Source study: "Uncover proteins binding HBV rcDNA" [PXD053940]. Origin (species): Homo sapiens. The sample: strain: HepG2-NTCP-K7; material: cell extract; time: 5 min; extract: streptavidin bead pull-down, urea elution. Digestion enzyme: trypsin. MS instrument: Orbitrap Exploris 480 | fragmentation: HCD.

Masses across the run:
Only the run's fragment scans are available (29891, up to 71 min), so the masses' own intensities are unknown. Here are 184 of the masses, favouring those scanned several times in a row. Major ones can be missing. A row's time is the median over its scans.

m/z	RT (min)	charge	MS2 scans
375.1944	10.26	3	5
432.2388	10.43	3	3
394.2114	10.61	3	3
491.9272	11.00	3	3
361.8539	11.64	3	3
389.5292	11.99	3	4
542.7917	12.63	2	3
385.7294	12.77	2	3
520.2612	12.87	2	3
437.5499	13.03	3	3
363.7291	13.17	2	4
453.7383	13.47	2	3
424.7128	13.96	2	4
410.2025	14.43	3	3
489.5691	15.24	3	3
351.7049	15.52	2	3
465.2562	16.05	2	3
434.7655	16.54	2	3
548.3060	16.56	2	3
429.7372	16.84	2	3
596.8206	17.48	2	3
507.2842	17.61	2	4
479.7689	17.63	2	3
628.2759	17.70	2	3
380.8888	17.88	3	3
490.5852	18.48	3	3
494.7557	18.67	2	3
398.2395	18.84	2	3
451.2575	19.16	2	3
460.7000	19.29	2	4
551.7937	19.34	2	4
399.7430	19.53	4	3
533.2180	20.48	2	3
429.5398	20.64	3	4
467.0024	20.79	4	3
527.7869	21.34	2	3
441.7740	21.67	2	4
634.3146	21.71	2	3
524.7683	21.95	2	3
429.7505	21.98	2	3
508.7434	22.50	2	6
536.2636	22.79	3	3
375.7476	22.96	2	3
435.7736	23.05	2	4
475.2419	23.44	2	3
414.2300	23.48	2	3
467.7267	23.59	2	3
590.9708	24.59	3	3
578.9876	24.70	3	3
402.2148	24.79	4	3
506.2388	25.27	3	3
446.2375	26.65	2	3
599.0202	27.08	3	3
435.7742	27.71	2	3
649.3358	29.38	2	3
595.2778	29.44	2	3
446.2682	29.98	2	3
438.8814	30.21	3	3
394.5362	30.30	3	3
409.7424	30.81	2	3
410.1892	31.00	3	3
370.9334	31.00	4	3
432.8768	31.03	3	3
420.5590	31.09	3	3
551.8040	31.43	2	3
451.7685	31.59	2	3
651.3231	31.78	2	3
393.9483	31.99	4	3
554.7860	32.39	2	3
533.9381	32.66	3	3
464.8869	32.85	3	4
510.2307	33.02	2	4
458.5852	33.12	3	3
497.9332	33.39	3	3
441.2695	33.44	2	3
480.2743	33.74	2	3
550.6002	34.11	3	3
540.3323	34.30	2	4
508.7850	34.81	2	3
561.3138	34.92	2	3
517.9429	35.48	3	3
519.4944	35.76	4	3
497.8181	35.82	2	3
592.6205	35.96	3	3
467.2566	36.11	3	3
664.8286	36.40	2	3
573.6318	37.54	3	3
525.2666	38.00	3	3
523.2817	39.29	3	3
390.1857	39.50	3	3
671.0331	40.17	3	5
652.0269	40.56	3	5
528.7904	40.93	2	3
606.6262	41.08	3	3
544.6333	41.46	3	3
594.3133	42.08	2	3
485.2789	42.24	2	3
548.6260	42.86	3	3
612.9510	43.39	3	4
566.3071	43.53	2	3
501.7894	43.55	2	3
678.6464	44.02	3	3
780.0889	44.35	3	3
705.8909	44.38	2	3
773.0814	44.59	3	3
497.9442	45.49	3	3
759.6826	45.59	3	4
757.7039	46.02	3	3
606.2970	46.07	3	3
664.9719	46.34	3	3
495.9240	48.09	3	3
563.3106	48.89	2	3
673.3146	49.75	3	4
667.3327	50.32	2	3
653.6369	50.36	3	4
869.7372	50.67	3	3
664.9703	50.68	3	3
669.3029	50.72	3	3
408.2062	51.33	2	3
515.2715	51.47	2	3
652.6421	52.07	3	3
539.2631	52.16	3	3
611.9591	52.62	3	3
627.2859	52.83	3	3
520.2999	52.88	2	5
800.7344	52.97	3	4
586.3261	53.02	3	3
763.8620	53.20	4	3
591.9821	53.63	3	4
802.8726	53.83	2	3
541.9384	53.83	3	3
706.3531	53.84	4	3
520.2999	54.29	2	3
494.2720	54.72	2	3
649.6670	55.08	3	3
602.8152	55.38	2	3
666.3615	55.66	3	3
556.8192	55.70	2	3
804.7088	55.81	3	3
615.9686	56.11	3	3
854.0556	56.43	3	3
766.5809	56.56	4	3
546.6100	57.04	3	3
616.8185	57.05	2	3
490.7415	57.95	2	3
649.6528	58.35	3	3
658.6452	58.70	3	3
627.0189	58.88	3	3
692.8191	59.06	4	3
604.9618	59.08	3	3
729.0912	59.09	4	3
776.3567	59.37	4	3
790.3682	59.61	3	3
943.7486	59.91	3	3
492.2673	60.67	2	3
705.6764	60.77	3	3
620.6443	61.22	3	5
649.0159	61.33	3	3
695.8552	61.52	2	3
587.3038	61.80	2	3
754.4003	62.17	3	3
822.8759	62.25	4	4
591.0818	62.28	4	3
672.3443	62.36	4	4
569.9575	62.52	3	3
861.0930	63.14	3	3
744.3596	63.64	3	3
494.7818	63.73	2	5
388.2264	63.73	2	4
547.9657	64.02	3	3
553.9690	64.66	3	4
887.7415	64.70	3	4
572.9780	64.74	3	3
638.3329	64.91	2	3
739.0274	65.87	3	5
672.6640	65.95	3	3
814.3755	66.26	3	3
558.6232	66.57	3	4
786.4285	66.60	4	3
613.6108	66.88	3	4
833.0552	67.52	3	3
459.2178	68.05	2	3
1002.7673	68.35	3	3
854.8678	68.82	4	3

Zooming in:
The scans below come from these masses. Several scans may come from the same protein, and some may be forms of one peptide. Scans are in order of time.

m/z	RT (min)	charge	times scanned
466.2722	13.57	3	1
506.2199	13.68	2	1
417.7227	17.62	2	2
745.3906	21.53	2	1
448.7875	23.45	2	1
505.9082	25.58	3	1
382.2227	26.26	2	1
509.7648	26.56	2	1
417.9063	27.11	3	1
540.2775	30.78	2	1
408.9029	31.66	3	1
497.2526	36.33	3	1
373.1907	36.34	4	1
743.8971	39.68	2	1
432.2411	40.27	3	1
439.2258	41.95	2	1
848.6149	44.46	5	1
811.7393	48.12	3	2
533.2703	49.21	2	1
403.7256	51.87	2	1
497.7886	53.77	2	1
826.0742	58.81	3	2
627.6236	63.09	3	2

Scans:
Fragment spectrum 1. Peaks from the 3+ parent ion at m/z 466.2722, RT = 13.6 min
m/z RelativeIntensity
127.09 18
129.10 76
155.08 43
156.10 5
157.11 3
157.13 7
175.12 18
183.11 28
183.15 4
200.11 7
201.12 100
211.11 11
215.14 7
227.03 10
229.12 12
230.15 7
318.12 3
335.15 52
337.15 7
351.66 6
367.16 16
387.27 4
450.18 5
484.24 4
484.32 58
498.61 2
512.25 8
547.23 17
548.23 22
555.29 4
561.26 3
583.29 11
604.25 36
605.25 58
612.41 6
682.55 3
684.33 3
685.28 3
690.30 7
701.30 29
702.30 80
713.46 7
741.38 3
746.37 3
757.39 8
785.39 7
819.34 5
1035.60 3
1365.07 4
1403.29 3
Ranked matches:
- [Carbamyl]-RPGSAATTKPIVR: very low, 35%
Source protein: Centrosomal protein of 131 kDa (CEP131, Q9UPN4), if the peptide is right
Peak identities: 484.32 (y4), 175.12 (y1), 583.29 (b6), 757.39 (a8), 512.25 (b5), 713.46 (y6), 200.11 (b1), 785.39 (b8), 612.41 (y5), 387.27 (y3), 157.11 (y1-H2O), 684.33 (b7)

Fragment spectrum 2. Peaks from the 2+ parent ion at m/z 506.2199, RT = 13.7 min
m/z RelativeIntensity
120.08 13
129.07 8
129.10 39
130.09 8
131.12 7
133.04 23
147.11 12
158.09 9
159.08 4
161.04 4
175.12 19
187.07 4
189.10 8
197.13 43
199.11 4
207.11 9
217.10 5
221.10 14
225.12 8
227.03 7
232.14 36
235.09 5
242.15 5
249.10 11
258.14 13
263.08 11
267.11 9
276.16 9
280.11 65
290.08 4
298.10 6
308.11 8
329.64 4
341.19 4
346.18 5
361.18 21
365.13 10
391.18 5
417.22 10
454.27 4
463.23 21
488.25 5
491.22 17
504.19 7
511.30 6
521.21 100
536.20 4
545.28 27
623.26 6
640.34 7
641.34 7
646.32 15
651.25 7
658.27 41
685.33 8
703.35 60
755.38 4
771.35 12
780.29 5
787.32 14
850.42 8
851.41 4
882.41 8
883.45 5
Ranked matches:
- [Gln->pyro-Glu]-QIEHC[Carbamidomethyl]EGR: very high, 99%
Source protein: Desmoplakin (DSP, P15924)
Peak identities: 521.21 (y4), 197.13 (a2), 658.27 (y5), 232.14 (y2), 133.04 (Imm-C(cam)), 361.18 (y3), 463.23 (a4), 175.12 (y1), 491.22 (b4), 787.32 (y6), 158.09 (y1-NH3), 207.11 (b2-H2O), 225.12 (b2), 651.25 (b5), 504.19 (y4-NH3), 623.26 (a5), 780.29 (b6), 329.64 (y5++)

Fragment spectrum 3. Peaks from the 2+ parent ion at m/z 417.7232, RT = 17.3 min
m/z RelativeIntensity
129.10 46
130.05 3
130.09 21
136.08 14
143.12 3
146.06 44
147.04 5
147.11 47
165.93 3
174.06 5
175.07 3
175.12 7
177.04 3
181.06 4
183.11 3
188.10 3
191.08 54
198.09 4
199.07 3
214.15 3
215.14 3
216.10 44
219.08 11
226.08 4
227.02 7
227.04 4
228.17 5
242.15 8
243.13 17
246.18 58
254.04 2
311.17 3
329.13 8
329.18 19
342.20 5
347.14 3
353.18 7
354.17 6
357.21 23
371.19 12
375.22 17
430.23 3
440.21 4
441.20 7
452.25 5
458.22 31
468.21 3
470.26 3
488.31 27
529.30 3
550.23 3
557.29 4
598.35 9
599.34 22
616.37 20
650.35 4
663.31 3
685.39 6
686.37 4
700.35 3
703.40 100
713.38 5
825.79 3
Ranked matches:
- MSQLEVK: very high, 99%
Source protein: Desmoplakin (DSP, P15924)
Peak identities: 703.40 (y6), 246.18 (y2), 191.08 (a2), 147.11 (y1), 129.10 (y1-H2O), 216.10 (int SQ), 458.22 (int SQLE), 488.31 (y4), 357.21 (y3-H2O), 599.34 (y5-NH3), 130.09 (y1-NH3), 616.37 (y5), 329.18 (int SQL), 375.22 (y3), 243.13 (int LE), 219.08 (b2), 598.35 (y5-H2O), 329.13 (b3-H2O), 242.15 (int QL), 685.39 (y6-H2O), 342.20 (int LEV), 228.17 (y2-H2O), 198.09 (int SQ-H2O), 686.37 (y6-NH3), 347.14 (b3), 215.14 (int LE-CO), 470.26 (int QLEV), 311.17 (int SQL-H2O), 214.15 (int QL-CO), 188.10 (int SQ-CO)

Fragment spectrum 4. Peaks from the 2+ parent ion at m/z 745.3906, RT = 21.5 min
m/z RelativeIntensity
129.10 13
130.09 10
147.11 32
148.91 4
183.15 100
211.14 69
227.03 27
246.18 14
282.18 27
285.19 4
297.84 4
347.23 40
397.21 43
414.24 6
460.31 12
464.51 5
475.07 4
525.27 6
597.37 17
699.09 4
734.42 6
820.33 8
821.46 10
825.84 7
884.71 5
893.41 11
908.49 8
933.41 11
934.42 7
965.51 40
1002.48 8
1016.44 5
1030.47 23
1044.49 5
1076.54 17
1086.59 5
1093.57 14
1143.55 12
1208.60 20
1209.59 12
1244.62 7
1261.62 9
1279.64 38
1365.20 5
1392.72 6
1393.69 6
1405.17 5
Ranked matches:
- PLADQGSSHHITVK: very high, 99%
Source protein: Desmoplakin (DSP, P15924)
Peak identities: 183.15 (a2), 211.14 (b2), 397.21 (b4), 965.51 (y9), 347.23 (y3), 1279.64 (y12), 147.11 (y1), 282.18 (b3), 1030.47 (b10), 1208.60 (y11), 597.37 (y5), 1076.54 (y10-NH3), 1093.57 (y10), 246.18 (y2), 129.10 (y1-H2O), 460.31 (y4), 1143.55 (b11), 893.41 (b9), 821.46 (y7), 130.09 (y1-NH3), 1261.62 (y12-H2O), 908.49 (y8), 1392.72 (y13), 525.27 (b5), 734.42 (y6)

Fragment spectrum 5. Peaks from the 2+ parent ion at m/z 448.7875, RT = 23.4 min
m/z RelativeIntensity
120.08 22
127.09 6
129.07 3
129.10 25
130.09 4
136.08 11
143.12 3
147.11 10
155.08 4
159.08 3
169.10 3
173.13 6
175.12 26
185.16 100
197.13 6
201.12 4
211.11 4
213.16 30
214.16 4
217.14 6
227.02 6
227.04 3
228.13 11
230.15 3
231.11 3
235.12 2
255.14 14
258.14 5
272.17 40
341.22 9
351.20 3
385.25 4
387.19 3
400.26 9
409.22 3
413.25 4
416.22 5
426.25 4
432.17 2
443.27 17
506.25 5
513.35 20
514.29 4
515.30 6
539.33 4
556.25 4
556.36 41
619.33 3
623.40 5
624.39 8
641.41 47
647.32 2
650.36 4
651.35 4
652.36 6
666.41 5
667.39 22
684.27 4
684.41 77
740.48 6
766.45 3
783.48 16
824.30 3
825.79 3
Ranked matches:
- IVQLK[Carbamyl]PR: high, 90%
Source protein: Desmoplakin (DSP, P15924) (or a close relative)
Peak identities: 185.16 (a2), 684.41 (y5), 556.36 (y4), 272.17 (y2), 213.16 (b2), 175.12 (y1), 667.39 (y5-NH3), 443.27 (y3), 783.48 (y6), 255.14 (y2-NH3), 228.13 (int VQ), 341.22 (b3), 539.33 (y4-NH3), 413.25 (int QLK[Carbamyl]), 426.25 (y3-NH3), 766.45 (y6-NH3)

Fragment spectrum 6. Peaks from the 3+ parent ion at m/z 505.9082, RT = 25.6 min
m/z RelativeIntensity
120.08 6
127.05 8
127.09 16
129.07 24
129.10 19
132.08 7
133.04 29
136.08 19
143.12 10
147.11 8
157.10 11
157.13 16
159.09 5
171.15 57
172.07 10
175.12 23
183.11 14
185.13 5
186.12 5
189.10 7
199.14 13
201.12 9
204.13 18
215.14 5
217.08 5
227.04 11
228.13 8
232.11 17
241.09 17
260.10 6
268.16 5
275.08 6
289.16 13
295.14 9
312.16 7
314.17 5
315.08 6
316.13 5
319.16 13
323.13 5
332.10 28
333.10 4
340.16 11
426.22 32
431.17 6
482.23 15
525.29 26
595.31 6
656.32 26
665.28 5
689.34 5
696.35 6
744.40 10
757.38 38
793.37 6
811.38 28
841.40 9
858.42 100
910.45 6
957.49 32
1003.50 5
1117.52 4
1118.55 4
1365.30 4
Ranked matches:
- GAVGNC[Carbamidomethyl]VTTMVHNR: very high, 99%
Source protein: Centrosomal protein of 131 kDa (CEP131, Q9UPN4)
Peak identities: 858.42 (y7), 757.38 (y6), 426.22 (y3), 957.49 (y8), 133.04 (Imm-C(cam)), 332.10 (int GNC[Carbamidomethyl]), 525.29 (y4), 656.32 (y5), 129.07 (b2), 175.12 (y1), 289.16 (y2), 841.40 (y7-NH3), 228.13 (b3), 431.17 (int VGNC[Carbamidomethyl]), 1117.52 (y9)
Another precursor seems to contribute: VVDTLYDGK, charge 2, m/z 505.26; its peaks: 147.11 (y1), 199.14 (b2), 204.13 (y2), 314.17 (b3), 319.16 (y3), 482.23 (y4), 595.31 (y5), 696.35 (y6), 811.38 (y7), 910.45 (y8)

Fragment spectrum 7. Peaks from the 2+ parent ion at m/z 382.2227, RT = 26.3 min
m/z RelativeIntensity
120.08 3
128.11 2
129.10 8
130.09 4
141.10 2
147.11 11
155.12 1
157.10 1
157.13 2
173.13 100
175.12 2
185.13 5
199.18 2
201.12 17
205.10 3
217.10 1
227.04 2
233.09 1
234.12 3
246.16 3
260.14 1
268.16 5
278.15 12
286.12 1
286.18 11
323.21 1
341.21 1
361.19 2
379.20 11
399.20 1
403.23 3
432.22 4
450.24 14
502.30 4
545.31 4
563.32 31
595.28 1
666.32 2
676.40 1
Ranked matches:
- SLLATMK: very high, 99%
Source protein: Desmoplakin (DSP, P15924)
Peak identities: 173.13 (a2), 563.32 (y5), 201.12 (b2), 450.24 (y4), 278.15 (y2), 379.20 (y3), 286.18 (int LAT), 147.11 (y1), 129.10 (y1-H2O), 185.13 (int LA), 268.16 (int LAT-H2O), 545.31 (y5-H2O), 130.09 (y1-NH3), 432.22 (y4-H2O), 205.10 (int TM-CO), 157.13 (int LA-CO), 361.19 (y3-H2O), 260.14 (y2-H2O), 233.09 (int TM)

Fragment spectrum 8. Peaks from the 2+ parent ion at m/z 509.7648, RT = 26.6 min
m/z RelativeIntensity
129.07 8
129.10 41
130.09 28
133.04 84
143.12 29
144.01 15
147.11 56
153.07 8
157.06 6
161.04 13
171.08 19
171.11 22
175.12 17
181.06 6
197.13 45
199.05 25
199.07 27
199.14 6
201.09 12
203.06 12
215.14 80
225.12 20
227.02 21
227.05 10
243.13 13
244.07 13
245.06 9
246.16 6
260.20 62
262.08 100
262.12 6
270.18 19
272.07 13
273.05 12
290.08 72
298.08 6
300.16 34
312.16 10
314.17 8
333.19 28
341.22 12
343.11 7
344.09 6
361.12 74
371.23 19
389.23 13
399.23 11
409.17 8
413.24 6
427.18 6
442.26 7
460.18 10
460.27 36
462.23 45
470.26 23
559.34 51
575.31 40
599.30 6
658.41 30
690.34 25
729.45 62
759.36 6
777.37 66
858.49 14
Ranked matches:
- C[Carbamidomethyl]EAVVAELK: very high, 99%
Source protein: Centrosomal protein of 131 kDa (CEP131, Q9UPN4)
Peak identities: 262.08 (a2), 133.04 (a1), 361.12 (b3), 290.08 (b2), 260.20 (y2), 729.45 (y7), 147.11 (y1), 559.34 (y5), 129.10 (y1-H2O), 460.27 (y4), 300.16 (int EAV), 658.41 (y6), 143.12 (int AV-CO), 130.09 (y1-NH3), 171.11 (int AV), 371.23 (y3-H2O), 270.18 (int AVV), 858.49 (y8), 272.07 (b2-H2O), 389.23 (y3), 201.09 (int EA), 341.22 (int AVVA), 460.18 (b4), 314.17 (int AEL), 442.26 (y4-H2O), 343.11 (b3-H2O), 413.24 (int VAEL), 199.14 (int VV)
Another precursor seems to contribute: ELSDLESAR, charge 2, m/z 510.25; its peaks: 175.12 (y1), 243.13 (b2), 246.16 (y2), 333.19 (y3), 462.23 (y4), 575.31 (y5), 690.34 (y6), 777.37 (y7)

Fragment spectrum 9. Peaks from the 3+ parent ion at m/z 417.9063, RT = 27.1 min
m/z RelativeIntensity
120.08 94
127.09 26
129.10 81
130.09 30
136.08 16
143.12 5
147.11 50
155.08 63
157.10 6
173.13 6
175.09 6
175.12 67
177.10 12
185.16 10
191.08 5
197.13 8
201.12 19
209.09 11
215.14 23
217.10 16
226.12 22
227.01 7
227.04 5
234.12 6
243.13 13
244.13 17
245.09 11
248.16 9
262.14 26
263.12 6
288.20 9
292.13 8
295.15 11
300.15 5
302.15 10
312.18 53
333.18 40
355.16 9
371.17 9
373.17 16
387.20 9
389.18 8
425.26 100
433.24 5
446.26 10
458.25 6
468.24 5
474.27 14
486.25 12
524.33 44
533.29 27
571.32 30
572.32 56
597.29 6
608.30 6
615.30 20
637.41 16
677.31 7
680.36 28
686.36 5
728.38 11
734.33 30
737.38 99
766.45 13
Ranked matches:
- DKEIELVIHR: very high, 99%
Source protein: Centrosomal protein of 131 kDa (CEP131, Q9UPN4)
Peak identities: 425.26 (y3), 175.12 (y1), 312.18 (y2), 524.33 (y4), 226.12 (b2-H2O), 615.30 (b5), 244.13 (b2), 637.41 (y5), 373.17 (b3), 766.45 (y6), 486.25 (b4), 728.38 (b6), 295.15 (y2-NH3), 355.16 (b3-H2O), 597.29 (b5-H2O), 468.24 (b4-H2O)

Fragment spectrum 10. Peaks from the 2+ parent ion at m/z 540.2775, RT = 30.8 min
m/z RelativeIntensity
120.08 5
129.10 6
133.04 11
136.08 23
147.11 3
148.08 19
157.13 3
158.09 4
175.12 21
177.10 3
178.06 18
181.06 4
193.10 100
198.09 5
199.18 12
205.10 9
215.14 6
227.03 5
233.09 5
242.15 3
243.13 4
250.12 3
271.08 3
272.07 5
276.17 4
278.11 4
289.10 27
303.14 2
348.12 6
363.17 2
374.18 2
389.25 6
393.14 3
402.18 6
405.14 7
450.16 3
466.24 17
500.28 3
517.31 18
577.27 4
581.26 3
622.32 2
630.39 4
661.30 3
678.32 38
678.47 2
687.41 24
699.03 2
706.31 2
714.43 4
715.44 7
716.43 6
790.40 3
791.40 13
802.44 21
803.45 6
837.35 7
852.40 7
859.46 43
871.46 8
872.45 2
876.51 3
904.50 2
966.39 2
Ranked matches:
- [Carbamidomethyl]-YGDGIQLTR: high, 85%
Source protein: Desmoplakin (DSP, P15924)
Peak identities: 193.10 (a1), 859.46 (y8), 687.41 (y6), 136.08 (Imm-Y), 175.12 (y1), 802.44 (y7), 517.31 (y4), 389.25 (y3), 215.14 (int LT), 278.11 (b2), 158.09 (y1-NH3), 276.17 (y2), 630.39 (y5), 250.12 (a2), 450.16 (b4), 500.28 (y4-NH3), 393.14 (b3), 242.15 (int IQ)

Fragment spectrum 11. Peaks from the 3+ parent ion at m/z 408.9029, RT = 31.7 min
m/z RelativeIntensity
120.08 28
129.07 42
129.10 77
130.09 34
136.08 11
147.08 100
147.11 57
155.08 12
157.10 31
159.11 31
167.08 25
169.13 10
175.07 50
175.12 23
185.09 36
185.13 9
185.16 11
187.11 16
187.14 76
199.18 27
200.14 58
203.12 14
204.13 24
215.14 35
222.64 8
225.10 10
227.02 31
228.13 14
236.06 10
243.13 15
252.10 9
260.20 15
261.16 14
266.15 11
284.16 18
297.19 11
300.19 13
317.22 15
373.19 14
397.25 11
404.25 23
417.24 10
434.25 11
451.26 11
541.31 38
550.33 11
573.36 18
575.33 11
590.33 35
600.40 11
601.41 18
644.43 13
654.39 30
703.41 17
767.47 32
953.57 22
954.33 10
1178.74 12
Ranked matches:
- SSPSVLIHSLGK: very high, 99%
Source protein: Ankycorbin (RAI14, Q9P0K7)
Peak identities: 147.08 (a2), 129.10 (y1-H2O), 147.11 (y1), 175.07 (b2), 541.31 (y5), 130.09 (y1-NH3), 767.47 (y7), 159.11 (y3++), 654.39 (y6), 204.13 (y2), 404.25 (y4), 953.57 (y9), 284.16 (int PSV), 187.11 (y2-NH3), 317.22 (y3), 300.19 (y3-NH3), 266.15 (int PSV-H2O), 397.25 (int PSVL), 451.26 (int LIHS)

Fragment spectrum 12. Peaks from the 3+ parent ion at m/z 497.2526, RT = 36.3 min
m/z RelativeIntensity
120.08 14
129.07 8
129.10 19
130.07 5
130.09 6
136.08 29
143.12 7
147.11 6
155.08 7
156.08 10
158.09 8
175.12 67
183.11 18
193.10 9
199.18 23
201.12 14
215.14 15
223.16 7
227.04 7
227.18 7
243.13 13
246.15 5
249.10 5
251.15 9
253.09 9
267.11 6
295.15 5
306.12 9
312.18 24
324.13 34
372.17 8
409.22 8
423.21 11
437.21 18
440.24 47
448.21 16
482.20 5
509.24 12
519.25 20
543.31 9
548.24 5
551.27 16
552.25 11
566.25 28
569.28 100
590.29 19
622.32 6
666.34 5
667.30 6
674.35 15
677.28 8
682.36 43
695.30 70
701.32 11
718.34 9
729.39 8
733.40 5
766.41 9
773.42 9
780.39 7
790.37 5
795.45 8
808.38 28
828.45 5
Ranked matches:
- ADHLEELLEQHR: very high, 99%
Source protein: Centrosomal protein of 131 kDa (CEP131, Q9UPN4)
Peak identities: 569.28 (y4), 695.30 (b6), 175.12 (y1), 440.24 (y3), 682.36 (y5), 324.13 (b3), 566.25 (b5), 808.38 (b7), 312.18 (y2), 199.18 (int LL-CO), 437.21 (b4), 551.27 (y4-H2O), 215.14 (int LE-CO), 243.13 (int LE), 552.25 (y4-NH3), 423.21 (y3-NH3), 253.09 (int DH), 306.12 (b3-H2O), 251.15 (int HL), 158.09 (y1-NH3), 409.22 (a4), 372.17 (int LEE), 795.45 (y6), 223.16 (int HL-CO), 780.39 (a7), 227.18 (int LL), 667.30 (a6), 790.37 (b7-H2O), 295.15 (y2-NH3), 548.24 (b5-H2O)

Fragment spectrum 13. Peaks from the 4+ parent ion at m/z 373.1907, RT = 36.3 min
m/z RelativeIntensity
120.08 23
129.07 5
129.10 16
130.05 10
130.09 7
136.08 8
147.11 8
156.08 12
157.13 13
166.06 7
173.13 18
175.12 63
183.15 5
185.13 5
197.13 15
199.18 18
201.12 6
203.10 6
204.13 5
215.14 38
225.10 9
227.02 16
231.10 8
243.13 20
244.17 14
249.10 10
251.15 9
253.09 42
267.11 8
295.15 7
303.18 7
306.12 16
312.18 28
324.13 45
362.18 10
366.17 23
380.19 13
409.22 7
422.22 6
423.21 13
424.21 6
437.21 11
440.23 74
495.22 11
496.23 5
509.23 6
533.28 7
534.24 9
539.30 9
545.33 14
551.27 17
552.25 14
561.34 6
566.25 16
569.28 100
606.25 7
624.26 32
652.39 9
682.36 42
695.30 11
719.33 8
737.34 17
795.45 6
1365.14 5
The same neutral mass as scan 12, in a different charge state and at about the same time. The peaks in common include that scan's b5, b6, y1, y2, y3, y4, y5 and y6.
Ranked matches:
- ADHLEELLEQHR: very high, 99%
Source protein: Centrosomal protein of 131 kDa (CEP131, Q9UPN4)
Peak identities: 569.28 (y4), 440.23 (y3), 175.12 (y1), 324.13 (b3), 682.36 (y5), 253.09 (int DH), 215.14 (int LE-CO), 312.18 (y2), 366.17 (int DHL), 243.13 (int LE), 551.27 (y4-H2O), 306.12 (b3-H2O), 566.25 (b5), 552.25 (y4-NH3), 380.19 (int HLE), 423.21 (y3-NH3), 437.21 (b4), 495.22 (int DHLE), 695.30 (b6), 362.18 (int HLE-H2O), 251.15 (int HL), 225.10 (int DH-CO), 409.22 (a4), 295.15 (y2-NH3), 422.22 (y3-H2O), 795.45 (y6), 509.23 (int HLEE)

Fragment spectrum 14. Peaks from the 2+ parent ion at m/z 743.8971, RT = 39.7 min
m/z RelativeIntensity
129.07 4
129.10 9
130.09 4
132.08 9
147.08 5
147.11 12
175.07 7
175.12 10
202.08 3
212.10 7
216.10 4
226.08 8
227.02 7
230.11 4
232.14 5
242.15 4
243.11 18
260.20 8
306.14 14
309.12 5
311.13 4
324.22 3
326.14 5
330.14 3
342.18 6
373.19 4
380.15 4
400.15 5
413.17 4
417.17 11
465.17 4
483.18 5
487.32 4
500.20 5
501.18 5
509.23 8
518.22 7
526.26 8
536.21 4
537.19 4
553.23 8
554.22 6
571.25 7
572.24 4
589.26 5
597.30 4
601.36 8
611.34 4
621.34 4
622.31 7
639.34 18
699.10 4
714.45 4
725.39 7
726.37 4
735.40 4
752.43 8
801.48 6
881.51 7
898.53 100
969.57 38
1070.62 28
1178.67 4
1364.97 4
Ranked matches:
- SSNQTAPSLNNIIK: very high, 99%
Source protein: Centrosomal protein of 131 kDa (CEP131, Q9UPN4)
Peak identities: 898.53 (y8), 969.57 (y9), 1070.62 (y10), 243.11 (int NQ), 639.34 (int PSLNNI), 147.11 (y1), 417.17 (b4), 129.10 (y1-H2O), 601.36 (y5), 260.20 (y2), 571.25 (b6-H2O), 212.10 (int QT-H2O), 881.51 (y8-NH3), 518.22 (b5), 175.07 (b2), 801.48 (y7), 342.18 (int LNN), 147.08 (a2), 400.15 (b4-NH3), 589.26 (b6), 230.11 (int QT), 487.32 (y4), 714.45 (y6), 130.09 (y1-NH3), 202.08 (int SN), 330.14 (int SNQ)

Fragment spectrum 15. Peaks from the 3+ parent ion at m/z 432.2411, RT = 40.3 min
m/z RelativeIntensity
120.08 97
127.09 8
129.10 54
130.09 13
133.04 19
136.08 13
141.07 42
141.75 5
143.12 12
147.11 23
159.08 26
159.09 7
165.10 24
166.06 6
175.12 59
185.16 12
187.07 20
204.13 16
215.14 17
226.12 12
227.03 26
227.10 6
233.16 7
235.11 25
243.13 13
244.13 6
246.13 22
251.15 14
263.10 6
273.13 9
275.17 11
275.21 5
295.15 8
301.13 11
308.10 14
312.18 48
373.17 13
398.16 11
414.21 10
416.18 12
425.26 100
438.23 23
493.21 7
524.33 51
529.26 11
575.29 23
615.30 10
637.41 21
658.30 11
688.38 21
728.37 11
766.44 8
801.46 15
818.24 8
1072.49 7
Ranked matches: no confident match

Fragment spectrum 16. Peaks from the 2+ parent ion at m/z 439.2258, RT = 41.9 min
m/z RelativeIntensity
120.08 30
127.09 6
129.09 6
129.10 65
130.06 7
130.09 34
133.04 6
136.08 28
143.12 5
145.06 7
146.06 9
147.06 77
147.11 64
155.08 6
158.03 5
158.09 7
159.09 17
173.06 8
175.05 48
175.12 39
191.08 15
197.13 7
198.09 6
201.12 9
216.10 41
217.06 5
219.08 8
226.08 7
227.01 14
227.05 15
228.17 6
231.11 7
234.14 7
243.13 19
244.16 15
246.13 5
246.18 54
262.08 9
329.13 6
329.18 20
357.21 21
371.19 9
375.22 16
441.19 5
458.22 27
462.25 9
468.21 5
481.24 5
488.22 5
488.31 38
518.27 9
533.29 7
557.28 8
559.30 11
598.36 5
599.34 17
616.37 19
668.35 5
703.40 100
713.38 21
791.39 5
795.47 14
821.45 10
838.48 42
Against scan 3, this peptide measures about 43.01 Da heavier. The peaks in common include that scan's y1, y2, y3, y4, y5 and y6. Moved by the same mass: scan 3's b2 to 262.08.
Ranked matches:
- [Carbamyl]-MSQLEVK: high, 90%
Source protein: Desmoplakin (DSP, P15924)
Peak identities: 703.40 (y6), 147.06 (a1), 129.10 (y1-H2O), 147.11 (y1), 246.18 (y2), 175.05 (b1), 216.10 (int SQ), 488.31 (y4), 130.09 (y1-NH3), 458.22 (int SQLE), 357.21 (y3-H2O), 329.18 (int SQL), 243.13 (int LE), 616.37 (y5), 599.34 (y5-NH3), 375.22 (y3), 262.08 (b2), 371.19 (int QLE), 228.17 (y2-H2O), 198.09 (int SQ-H2O), 598.36 (y5-H2O)

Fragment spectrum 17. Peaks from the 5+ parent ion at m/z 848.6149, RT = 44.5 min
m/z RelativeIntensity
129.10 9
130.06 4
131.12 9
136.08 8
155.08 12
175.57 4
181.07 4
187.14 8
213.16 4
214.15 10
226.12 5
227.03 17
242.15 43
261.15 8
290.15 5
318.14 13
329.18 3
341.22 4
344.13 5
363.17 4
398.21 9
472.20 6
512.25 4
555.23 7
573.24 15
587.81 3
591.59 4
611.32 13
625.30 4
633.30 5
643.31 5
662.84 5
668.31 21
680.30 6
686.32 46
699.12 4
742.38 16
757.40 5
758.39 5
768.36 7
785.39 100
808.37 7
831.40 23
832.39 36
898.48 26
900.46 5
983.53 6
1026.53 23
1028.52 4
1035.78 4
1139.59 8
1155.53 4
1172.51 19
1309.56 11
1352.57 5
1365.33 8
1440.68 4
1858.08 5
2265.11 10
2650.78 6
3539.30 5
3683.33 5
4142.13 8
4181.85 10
Ranked matches:
- [Carbamyl]-HYQTLVIQLPGYPQHQTVTTTEITHHGTC[Carbamidomethyl]QDVNHNK: low, 40%
Source protein: Desmoplakin (DSP, P15924), if the peptide is right
Peak identities: 785.39 (b6), 686.32 (b5), 242.15 (int IQ), 898.48 (b7), 1026.53 (b8), 668.31 (b5-H2O), 1172.51 (y10), 573.24 (b4), 318.14 (int PGY), 611.32 (y5), 155.08 (int PG), 1309.56 (y11), 214.15 (int IQ-CO), 129.10 (y1-H2O), 398.21 (y3), 136.08 (Imm-Y), 261.15 (y2), 555.23 (b4-H2O), 768.36 (b6-NH3), 472.20 (b3), 226.12 (int PQ), 757.40 (a6), 344.13 (b2), 341.22 (int VIQ), 181.07 (b1), 213.16 (int LV), 363.17 (int PQH), 512.25 (y4), 329.18 (int QTV)

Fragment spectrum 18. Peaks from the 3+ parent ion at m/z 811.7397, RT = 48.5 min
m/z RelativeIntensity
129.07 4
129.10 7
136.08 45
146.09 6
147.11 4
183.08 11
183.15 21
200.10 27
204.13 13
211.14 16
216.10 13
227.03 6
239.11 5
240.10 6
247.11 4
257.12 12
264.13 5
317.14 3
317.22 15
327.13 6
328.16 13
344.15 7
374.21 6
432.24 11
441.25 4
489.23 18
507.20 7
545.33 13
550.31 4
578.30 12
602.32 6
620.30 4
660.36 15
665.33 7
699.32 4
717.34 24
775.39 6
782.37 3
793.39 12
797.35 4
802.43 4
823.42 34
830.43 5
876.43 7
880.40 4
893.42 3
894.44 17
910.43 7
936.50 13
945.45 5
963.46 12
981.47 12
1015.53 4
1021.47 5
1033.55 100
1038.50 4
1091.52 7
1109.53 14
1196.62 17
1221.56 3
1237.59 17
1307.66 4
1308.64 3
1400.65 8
Ranked matches:
- AQQIHSQTSQQYPLYDLDLGK: very high, 99%
Source protein: Desmoplakin (DSP, P15924)
Peak identities: 1033.55 (y9), 136.08 (Imm-Y), 823.42 (y7), 200.10 (b2), 717.34 (int PLYDLD), 183.15 (int PL-CO), 489.23 (int PLYD), 894.44 (b8), 1237.59 (b11), 1196.62 (y10), 211.14 (int PL), 317.22 (y3), 660.36 (y6), 1109.53 (b10), 204.13 (y2), 328.16 (b3), 545.33 (y5), 936.50 (y8), 216.10 (int SQ), 793.39 (b7), 963.46 (b9-H2O), 257.12 (int QQ), 578.30 (b5), 981.47 (b9), 432.24 (y4), 183.08 (b2-NH3), 1400.65 (b12), 1091.52 (b10-H2O), 665.33 (b6), 876.43 (b8-H2O), 129.10 (y1-H2O), 602.32 (int PLYDL), 374.21 (int YPL), 775.39 (b7-H2O), 1307.66 (y11-NH3), 441.25 (b4), 550.31 (a5), 147.11 (y1), 1015.53 (y9-H2O), 317.14 (int SQT)

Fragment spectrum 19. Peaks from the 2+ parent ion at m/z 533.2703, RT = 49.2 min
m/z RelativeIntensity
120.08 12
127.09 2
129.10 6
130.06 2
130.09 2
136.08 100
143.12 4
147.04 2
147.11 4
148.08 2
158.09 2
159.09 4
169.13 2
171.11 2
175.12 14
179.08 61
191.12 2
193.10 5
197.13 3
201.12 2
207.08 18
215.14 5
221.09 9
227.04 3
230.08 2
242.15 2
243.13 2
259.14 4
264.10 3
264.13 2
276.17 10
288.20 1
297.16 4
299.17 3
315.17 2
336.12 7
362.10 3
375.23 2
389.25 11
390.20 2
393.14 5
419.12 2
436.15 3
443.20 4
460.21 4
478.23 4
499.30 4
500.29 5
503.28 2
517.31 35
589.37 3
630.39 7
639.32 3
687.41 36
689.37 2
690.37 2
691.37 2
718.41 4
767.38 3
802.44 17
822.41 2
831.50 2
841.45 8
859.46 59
Against scan 10, this peptide measures about 14.01 Da lighter. The peaks in common include scan 10's y1, y2, y3, y4, y5, y6, y7 and y8. Moved by the same mass: that scan's b2 to 264.10, b4 to 436.15.
Ranked matches:
- [Carbamyl]-YGDGIQLTR: high, 85%
Source protein: Desmoplakin (DSP, P15924)
Peak identities: 136.08 (Imm-Y), 179.08 (a1), 859.46 (y8), 687.41 (y6), 517.31 (y4), 207.08 (b1), 802.44 (y7), 175.12 (y1), 389.25 (y3), 276.17 (y2), 841.45 (y8-H2O), 630.39 (y5), 500.29 (y4-NH3), 215.14 (int LT), 143.12 (int GI-CO), 259.14 (y2-NH3), 499.30 (y4-H2O), 264.10 (b2), 299.17 (int GIQ), 436.15 (b4), 197.13 (int LT-H2O), 158.09 (y1-NH3), 230.08 (int GDG), 242.15 (int IQ), 171.11 (int GI)

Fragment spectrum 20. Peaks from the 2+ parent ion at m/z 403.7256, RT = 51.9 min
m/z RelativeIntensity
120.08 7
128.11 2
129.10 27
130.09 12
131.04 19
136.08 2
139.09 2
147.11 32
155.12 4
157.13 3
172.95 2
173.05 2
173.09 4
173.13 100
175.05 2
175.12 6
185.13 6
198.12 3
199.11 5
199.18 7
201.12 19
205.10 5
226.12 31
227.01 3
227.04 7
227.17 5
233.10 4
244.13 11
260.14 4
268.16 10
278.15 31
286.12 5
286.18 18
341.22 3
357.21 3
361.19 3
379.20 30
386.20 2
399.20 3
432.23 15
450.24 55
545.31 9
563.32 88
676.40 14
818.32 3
Against scan 7, the neutral mass is about 43.01 Da heavier. The peaks in common include that scan's y1, y2, y3, y4 and y5. Shifted by that mass: scan 7's b2 to 244.13.
Ranked matches:
- [Carbamyl]-SLLATMK: high, 90%
Source protein: Desmoplakin (DSP, P15924)
Peak identities: 563.32 (y5), 450.24 (y4), 147.11 (y1), 226.12 (b2-H2O), 278.15 (y2), 379.20 (y3), 129.10 (y1-H2O), 131.04 (b1), 286.18 (int LAT), 432.23 (y4-H2O), 676.40 (y6), 130.09 (y1-NH3), 244.13 (b2), 268.16 (int LAT-H2O), 545.31 (y5-H2O), 199.18 (int LL-CO), 185.13 (int LA), 227.17 (int LL), 205.10 (int TM-CO), 260.14 (y2-H2O), 173.09 (int AT), 233.10 (int TM), 157.13 (int LA-CO), 361.19 (y3-H2O)

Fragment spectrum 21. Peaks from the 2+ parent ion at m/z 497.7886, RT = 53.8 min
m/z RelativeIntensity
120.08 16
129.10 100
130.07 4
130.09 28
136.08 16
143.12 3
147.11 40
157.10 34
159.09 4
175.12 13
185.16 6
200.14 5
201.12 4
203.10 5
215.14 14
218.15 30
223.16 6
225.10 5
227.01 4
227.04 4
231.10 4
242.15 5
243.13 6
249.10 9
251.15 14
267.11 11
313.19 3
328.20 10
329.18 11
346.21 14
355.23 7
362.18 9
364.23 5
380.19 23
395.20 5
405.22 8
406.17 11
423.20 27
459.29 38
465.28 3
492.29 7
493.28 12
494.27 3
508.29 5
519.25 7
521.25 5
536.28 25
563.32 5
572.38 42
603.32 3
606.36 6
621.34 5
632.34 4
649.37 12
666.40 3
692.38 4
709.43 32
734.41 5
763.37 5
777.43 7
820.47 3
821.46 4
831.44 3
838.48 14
Ranked matches:
- [Carbamyl]-LEHLLQAK: high, 90%
Source protein: Centrosomal protein of 131 kDa (CEP131, Q9UPN4)
Peak identities: 129.10 (a1), 572.38 (y5), 147.11 (y1), 459.29 (y4), 157.10 (b1), 709.43 (y6), 218.15 (y2), 130.09 (y1-NH3), 423.20 (b3), 536.28 (b4), 380.19 (int EHL), 346.21 (y3), 251.15 (int HL), 838.48 (y7), 649.37 (b5), 493.28 (int EHLL), 267.11 (int EH), 329.18 (y3-NH3), 328.20 (y3-H2O), 249.10 (int EH-H2O), 362.18 (int EHL-H2O), 777.43 (b6), 223.16 (int HL-CO), 200.14 (y2-H2O), 508.29 (a4), 395.20 (a3), 364.23 (int HLL), 242.15 (int LQ), 201.12 (y2-NH3), 821.46 (y7-NH3), 313.19 (int LQA), 820.47 (y7-H2O)

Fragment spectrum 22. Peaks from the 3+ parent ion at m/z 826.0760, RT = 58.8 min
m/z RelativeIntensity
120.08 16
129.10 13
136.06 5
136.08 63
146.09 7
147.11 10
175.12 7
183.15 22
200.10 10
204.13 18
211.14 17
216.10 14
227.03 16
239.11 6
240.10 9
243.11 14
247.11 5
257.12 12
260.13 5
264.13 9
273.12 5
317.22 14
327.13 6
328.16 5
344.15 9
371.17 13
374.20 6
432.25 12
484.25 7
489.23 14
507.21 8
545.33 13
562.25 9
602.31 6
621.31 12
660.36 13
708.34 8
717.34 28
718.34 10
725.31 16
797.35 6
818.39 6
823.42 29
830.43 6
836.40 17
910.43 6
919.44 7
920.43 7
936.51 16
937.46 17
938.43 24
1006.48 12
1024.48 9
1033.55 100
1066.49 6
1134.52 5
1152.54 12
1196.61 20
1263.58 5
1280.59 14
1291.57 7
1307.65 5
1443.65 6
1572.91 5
Relative to scan 18, this peptide measures about 43.01 Da heavier. The peaks in common include scan 18's y3, y4, y5, y6, y7, y8, y9 and y10. Moved by the same mass: scan 18's b2 to 243.11, b3 to 371.17, b4 to 484.25, b5 to 621.31, b6 to 708.34.
Ranked matches:
- [Carbamyl]-AQQIHSQTSQQYPLYDLDLGK: high, 85%
Source protein: Desmoplakin (DSP, P15924)
Peak identities: 1033.55 (y9), 136.08 (Imm-Y), 823.42 (y7), 717.34 (int PLYDLD), 183.15 (int PL-CO), 1196.61 (y10), 204.13 (y2), 211.14 (int PL), 937.46 (b8), 836.40 (b7), 936.51 (y8), 317.22 (y3), 1280.59 (b11), 216.10 (int SQ), 243.11 (b2), 489.23 (int PLYD), 371.17 (b3), 129.10 (y1-H2O), 660.36 (y6), 545.33 (y5), 1006.48 (b9-H2O), 257.12 (int QQ), 1152.54 (b10), 621.31 (b5), 432.25 (y4), 147.11 (y1), 1024.48 (b9), 708.34 (b6), 507.21 (int YDLD), 919.44 (b8-H2O), 484.25 (b4), 920.43 (b8-NH3), 1443.65 (b12), 818.39 (b7-H2O), 374.20 (int YPL), 602.31 (int PLYDL), 1263.58 (b11-NH3), 1307.65 (y11-NH3), 1134.52 (b10-H2O)

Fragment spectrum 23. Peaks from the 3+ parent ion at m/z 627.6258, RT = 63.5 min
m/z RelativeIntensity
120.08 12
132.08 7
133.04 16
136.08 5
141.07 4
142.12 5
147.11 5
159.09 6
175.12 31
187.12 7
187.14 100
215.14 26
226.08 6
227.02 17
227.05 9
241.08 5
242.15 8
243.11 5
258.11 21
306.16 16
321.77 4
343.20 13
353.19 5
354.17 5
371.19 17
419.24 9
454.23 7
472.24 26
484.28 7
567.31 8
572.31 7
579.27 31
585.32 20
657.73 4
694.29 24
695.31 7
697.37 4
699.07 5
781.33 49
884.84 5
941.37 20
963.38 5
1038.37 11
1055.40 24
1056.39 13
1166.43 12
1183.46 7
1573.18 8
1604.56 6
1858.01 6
Ranked matches:
- TIQELLQNC[Carbamidomethyl]SDC[Carbamidomethyl]LMR: very high, 99%
Source protein: Desmoplakin (DSP, P15924)
Peak identities: 187.14 (a2), 781.33 (y6), 579.27 (y4), 175.12 (y1), 215.14 (b2), 472.24 (b4), 694.29 (y5), 1055.40 (y8), 258.11 (int QE), 941.37 (y7), 585.32 (b5), 371.19 (int IQE), 133.04 (Imm-C(cam)), 306.16 (y2), 343.20 (b3), 1166.43 (y9-NH3), 1038.37 (y8-NH3), 419.24 (y3), 242.15 (int IQ), 567.31 (b5-H2O), 1183.46 (y9), 484.28 (int IQEL), 454.23 (b4-H2O), 243.11 (int QN)

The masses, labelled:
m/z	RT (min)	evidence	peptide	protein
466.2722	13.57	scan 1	[Carbamyl]-RPGSAATTKPIVR (only a guess)	CEP131, if the peptide is right
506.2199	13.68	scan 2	[Gln->pyro-Glu]-QIEHC[Carbamidomethyl]EGR	DSP
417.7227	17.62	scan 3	MSQLEVK	DSP
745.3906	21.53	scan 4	PLADQGSSHHITVK	DSP
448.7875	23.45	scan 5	IVQLK[Carbamyl]PR	DSP (or a close relative)
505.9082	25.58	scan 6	GAVGNC[Carbamidomethyl]VTTMVHNR	CEP131
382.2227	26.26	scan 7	SLLATMK	DSP
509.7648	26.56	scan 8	C[Carbamidomethyl]EAVVAELK	CEP131
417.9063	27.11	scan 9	DKEIELVIHR	CEP131
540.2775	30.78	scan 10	[Carbamidomethyl]-YGDGIQLTR	DSP
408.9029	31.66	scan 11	SSPSVLIHSLGK	RAI14
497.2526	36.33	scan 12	ADHLEELLEQHR	CEP131
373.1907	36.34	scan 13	ADHLEELLEQHR	CEP131
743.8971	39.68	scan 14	SSNQTAPSLNNIIK	CEP131
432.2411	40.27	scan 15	not assigned	-
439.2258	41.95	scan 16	[Carbamyl]-MSQLEVK	DSP
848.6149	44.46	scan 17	[Carbamyl]-HYQTLVIQLPGYPQHQTVTTTEITHHGTC[Carbamidomethyl]QDVNHNK (only a guess)	DSP, if the peptide is right
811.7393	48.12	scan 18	AQQIHSQTSQQYPLYDLDLGK	DSP
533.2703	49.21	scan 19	[Carbamyl]-YGDGIQLTR	DSP
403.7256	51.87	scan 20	[Carbamyl]-SLLATMK	DSP
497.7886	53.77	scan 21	[Carbamyl]-LEHLLQAK	CEP131
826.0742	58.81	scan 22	[Carbamyl]-AQQIHSQTSQQYPLYDLDLGK	DSP
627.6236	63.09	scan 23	TIQELLQNC[Carbamidomethyl]SDC[Carbamidomethyl]LMR	DSP

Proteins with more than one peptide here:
- Scans 2, 3, 4, 5, 7, 10, 16, 18, 19, 20, 22 and 23: 8 peptides of Desmoplakin (DSP, P15924). These scans cover residues 70-84, 95-103, 316-322, 445-451, 678-685, 692-705, 823-829 and 835-855 of its 2871 residues. 1 of the peptides could also come from a close relative. Scan 17 may belong here too.
- Scans 6, 8, 9, 12, 13, 14 and 21: 6 peptides of Centrosomal protein of 131 kDa (CEP131, Q9UPN4). These scans cover residues 176-189, 201-214, 293-300, 648-656, 897-906 and 1065-1076 of its 1083 residues. Scan 1 may belong here too.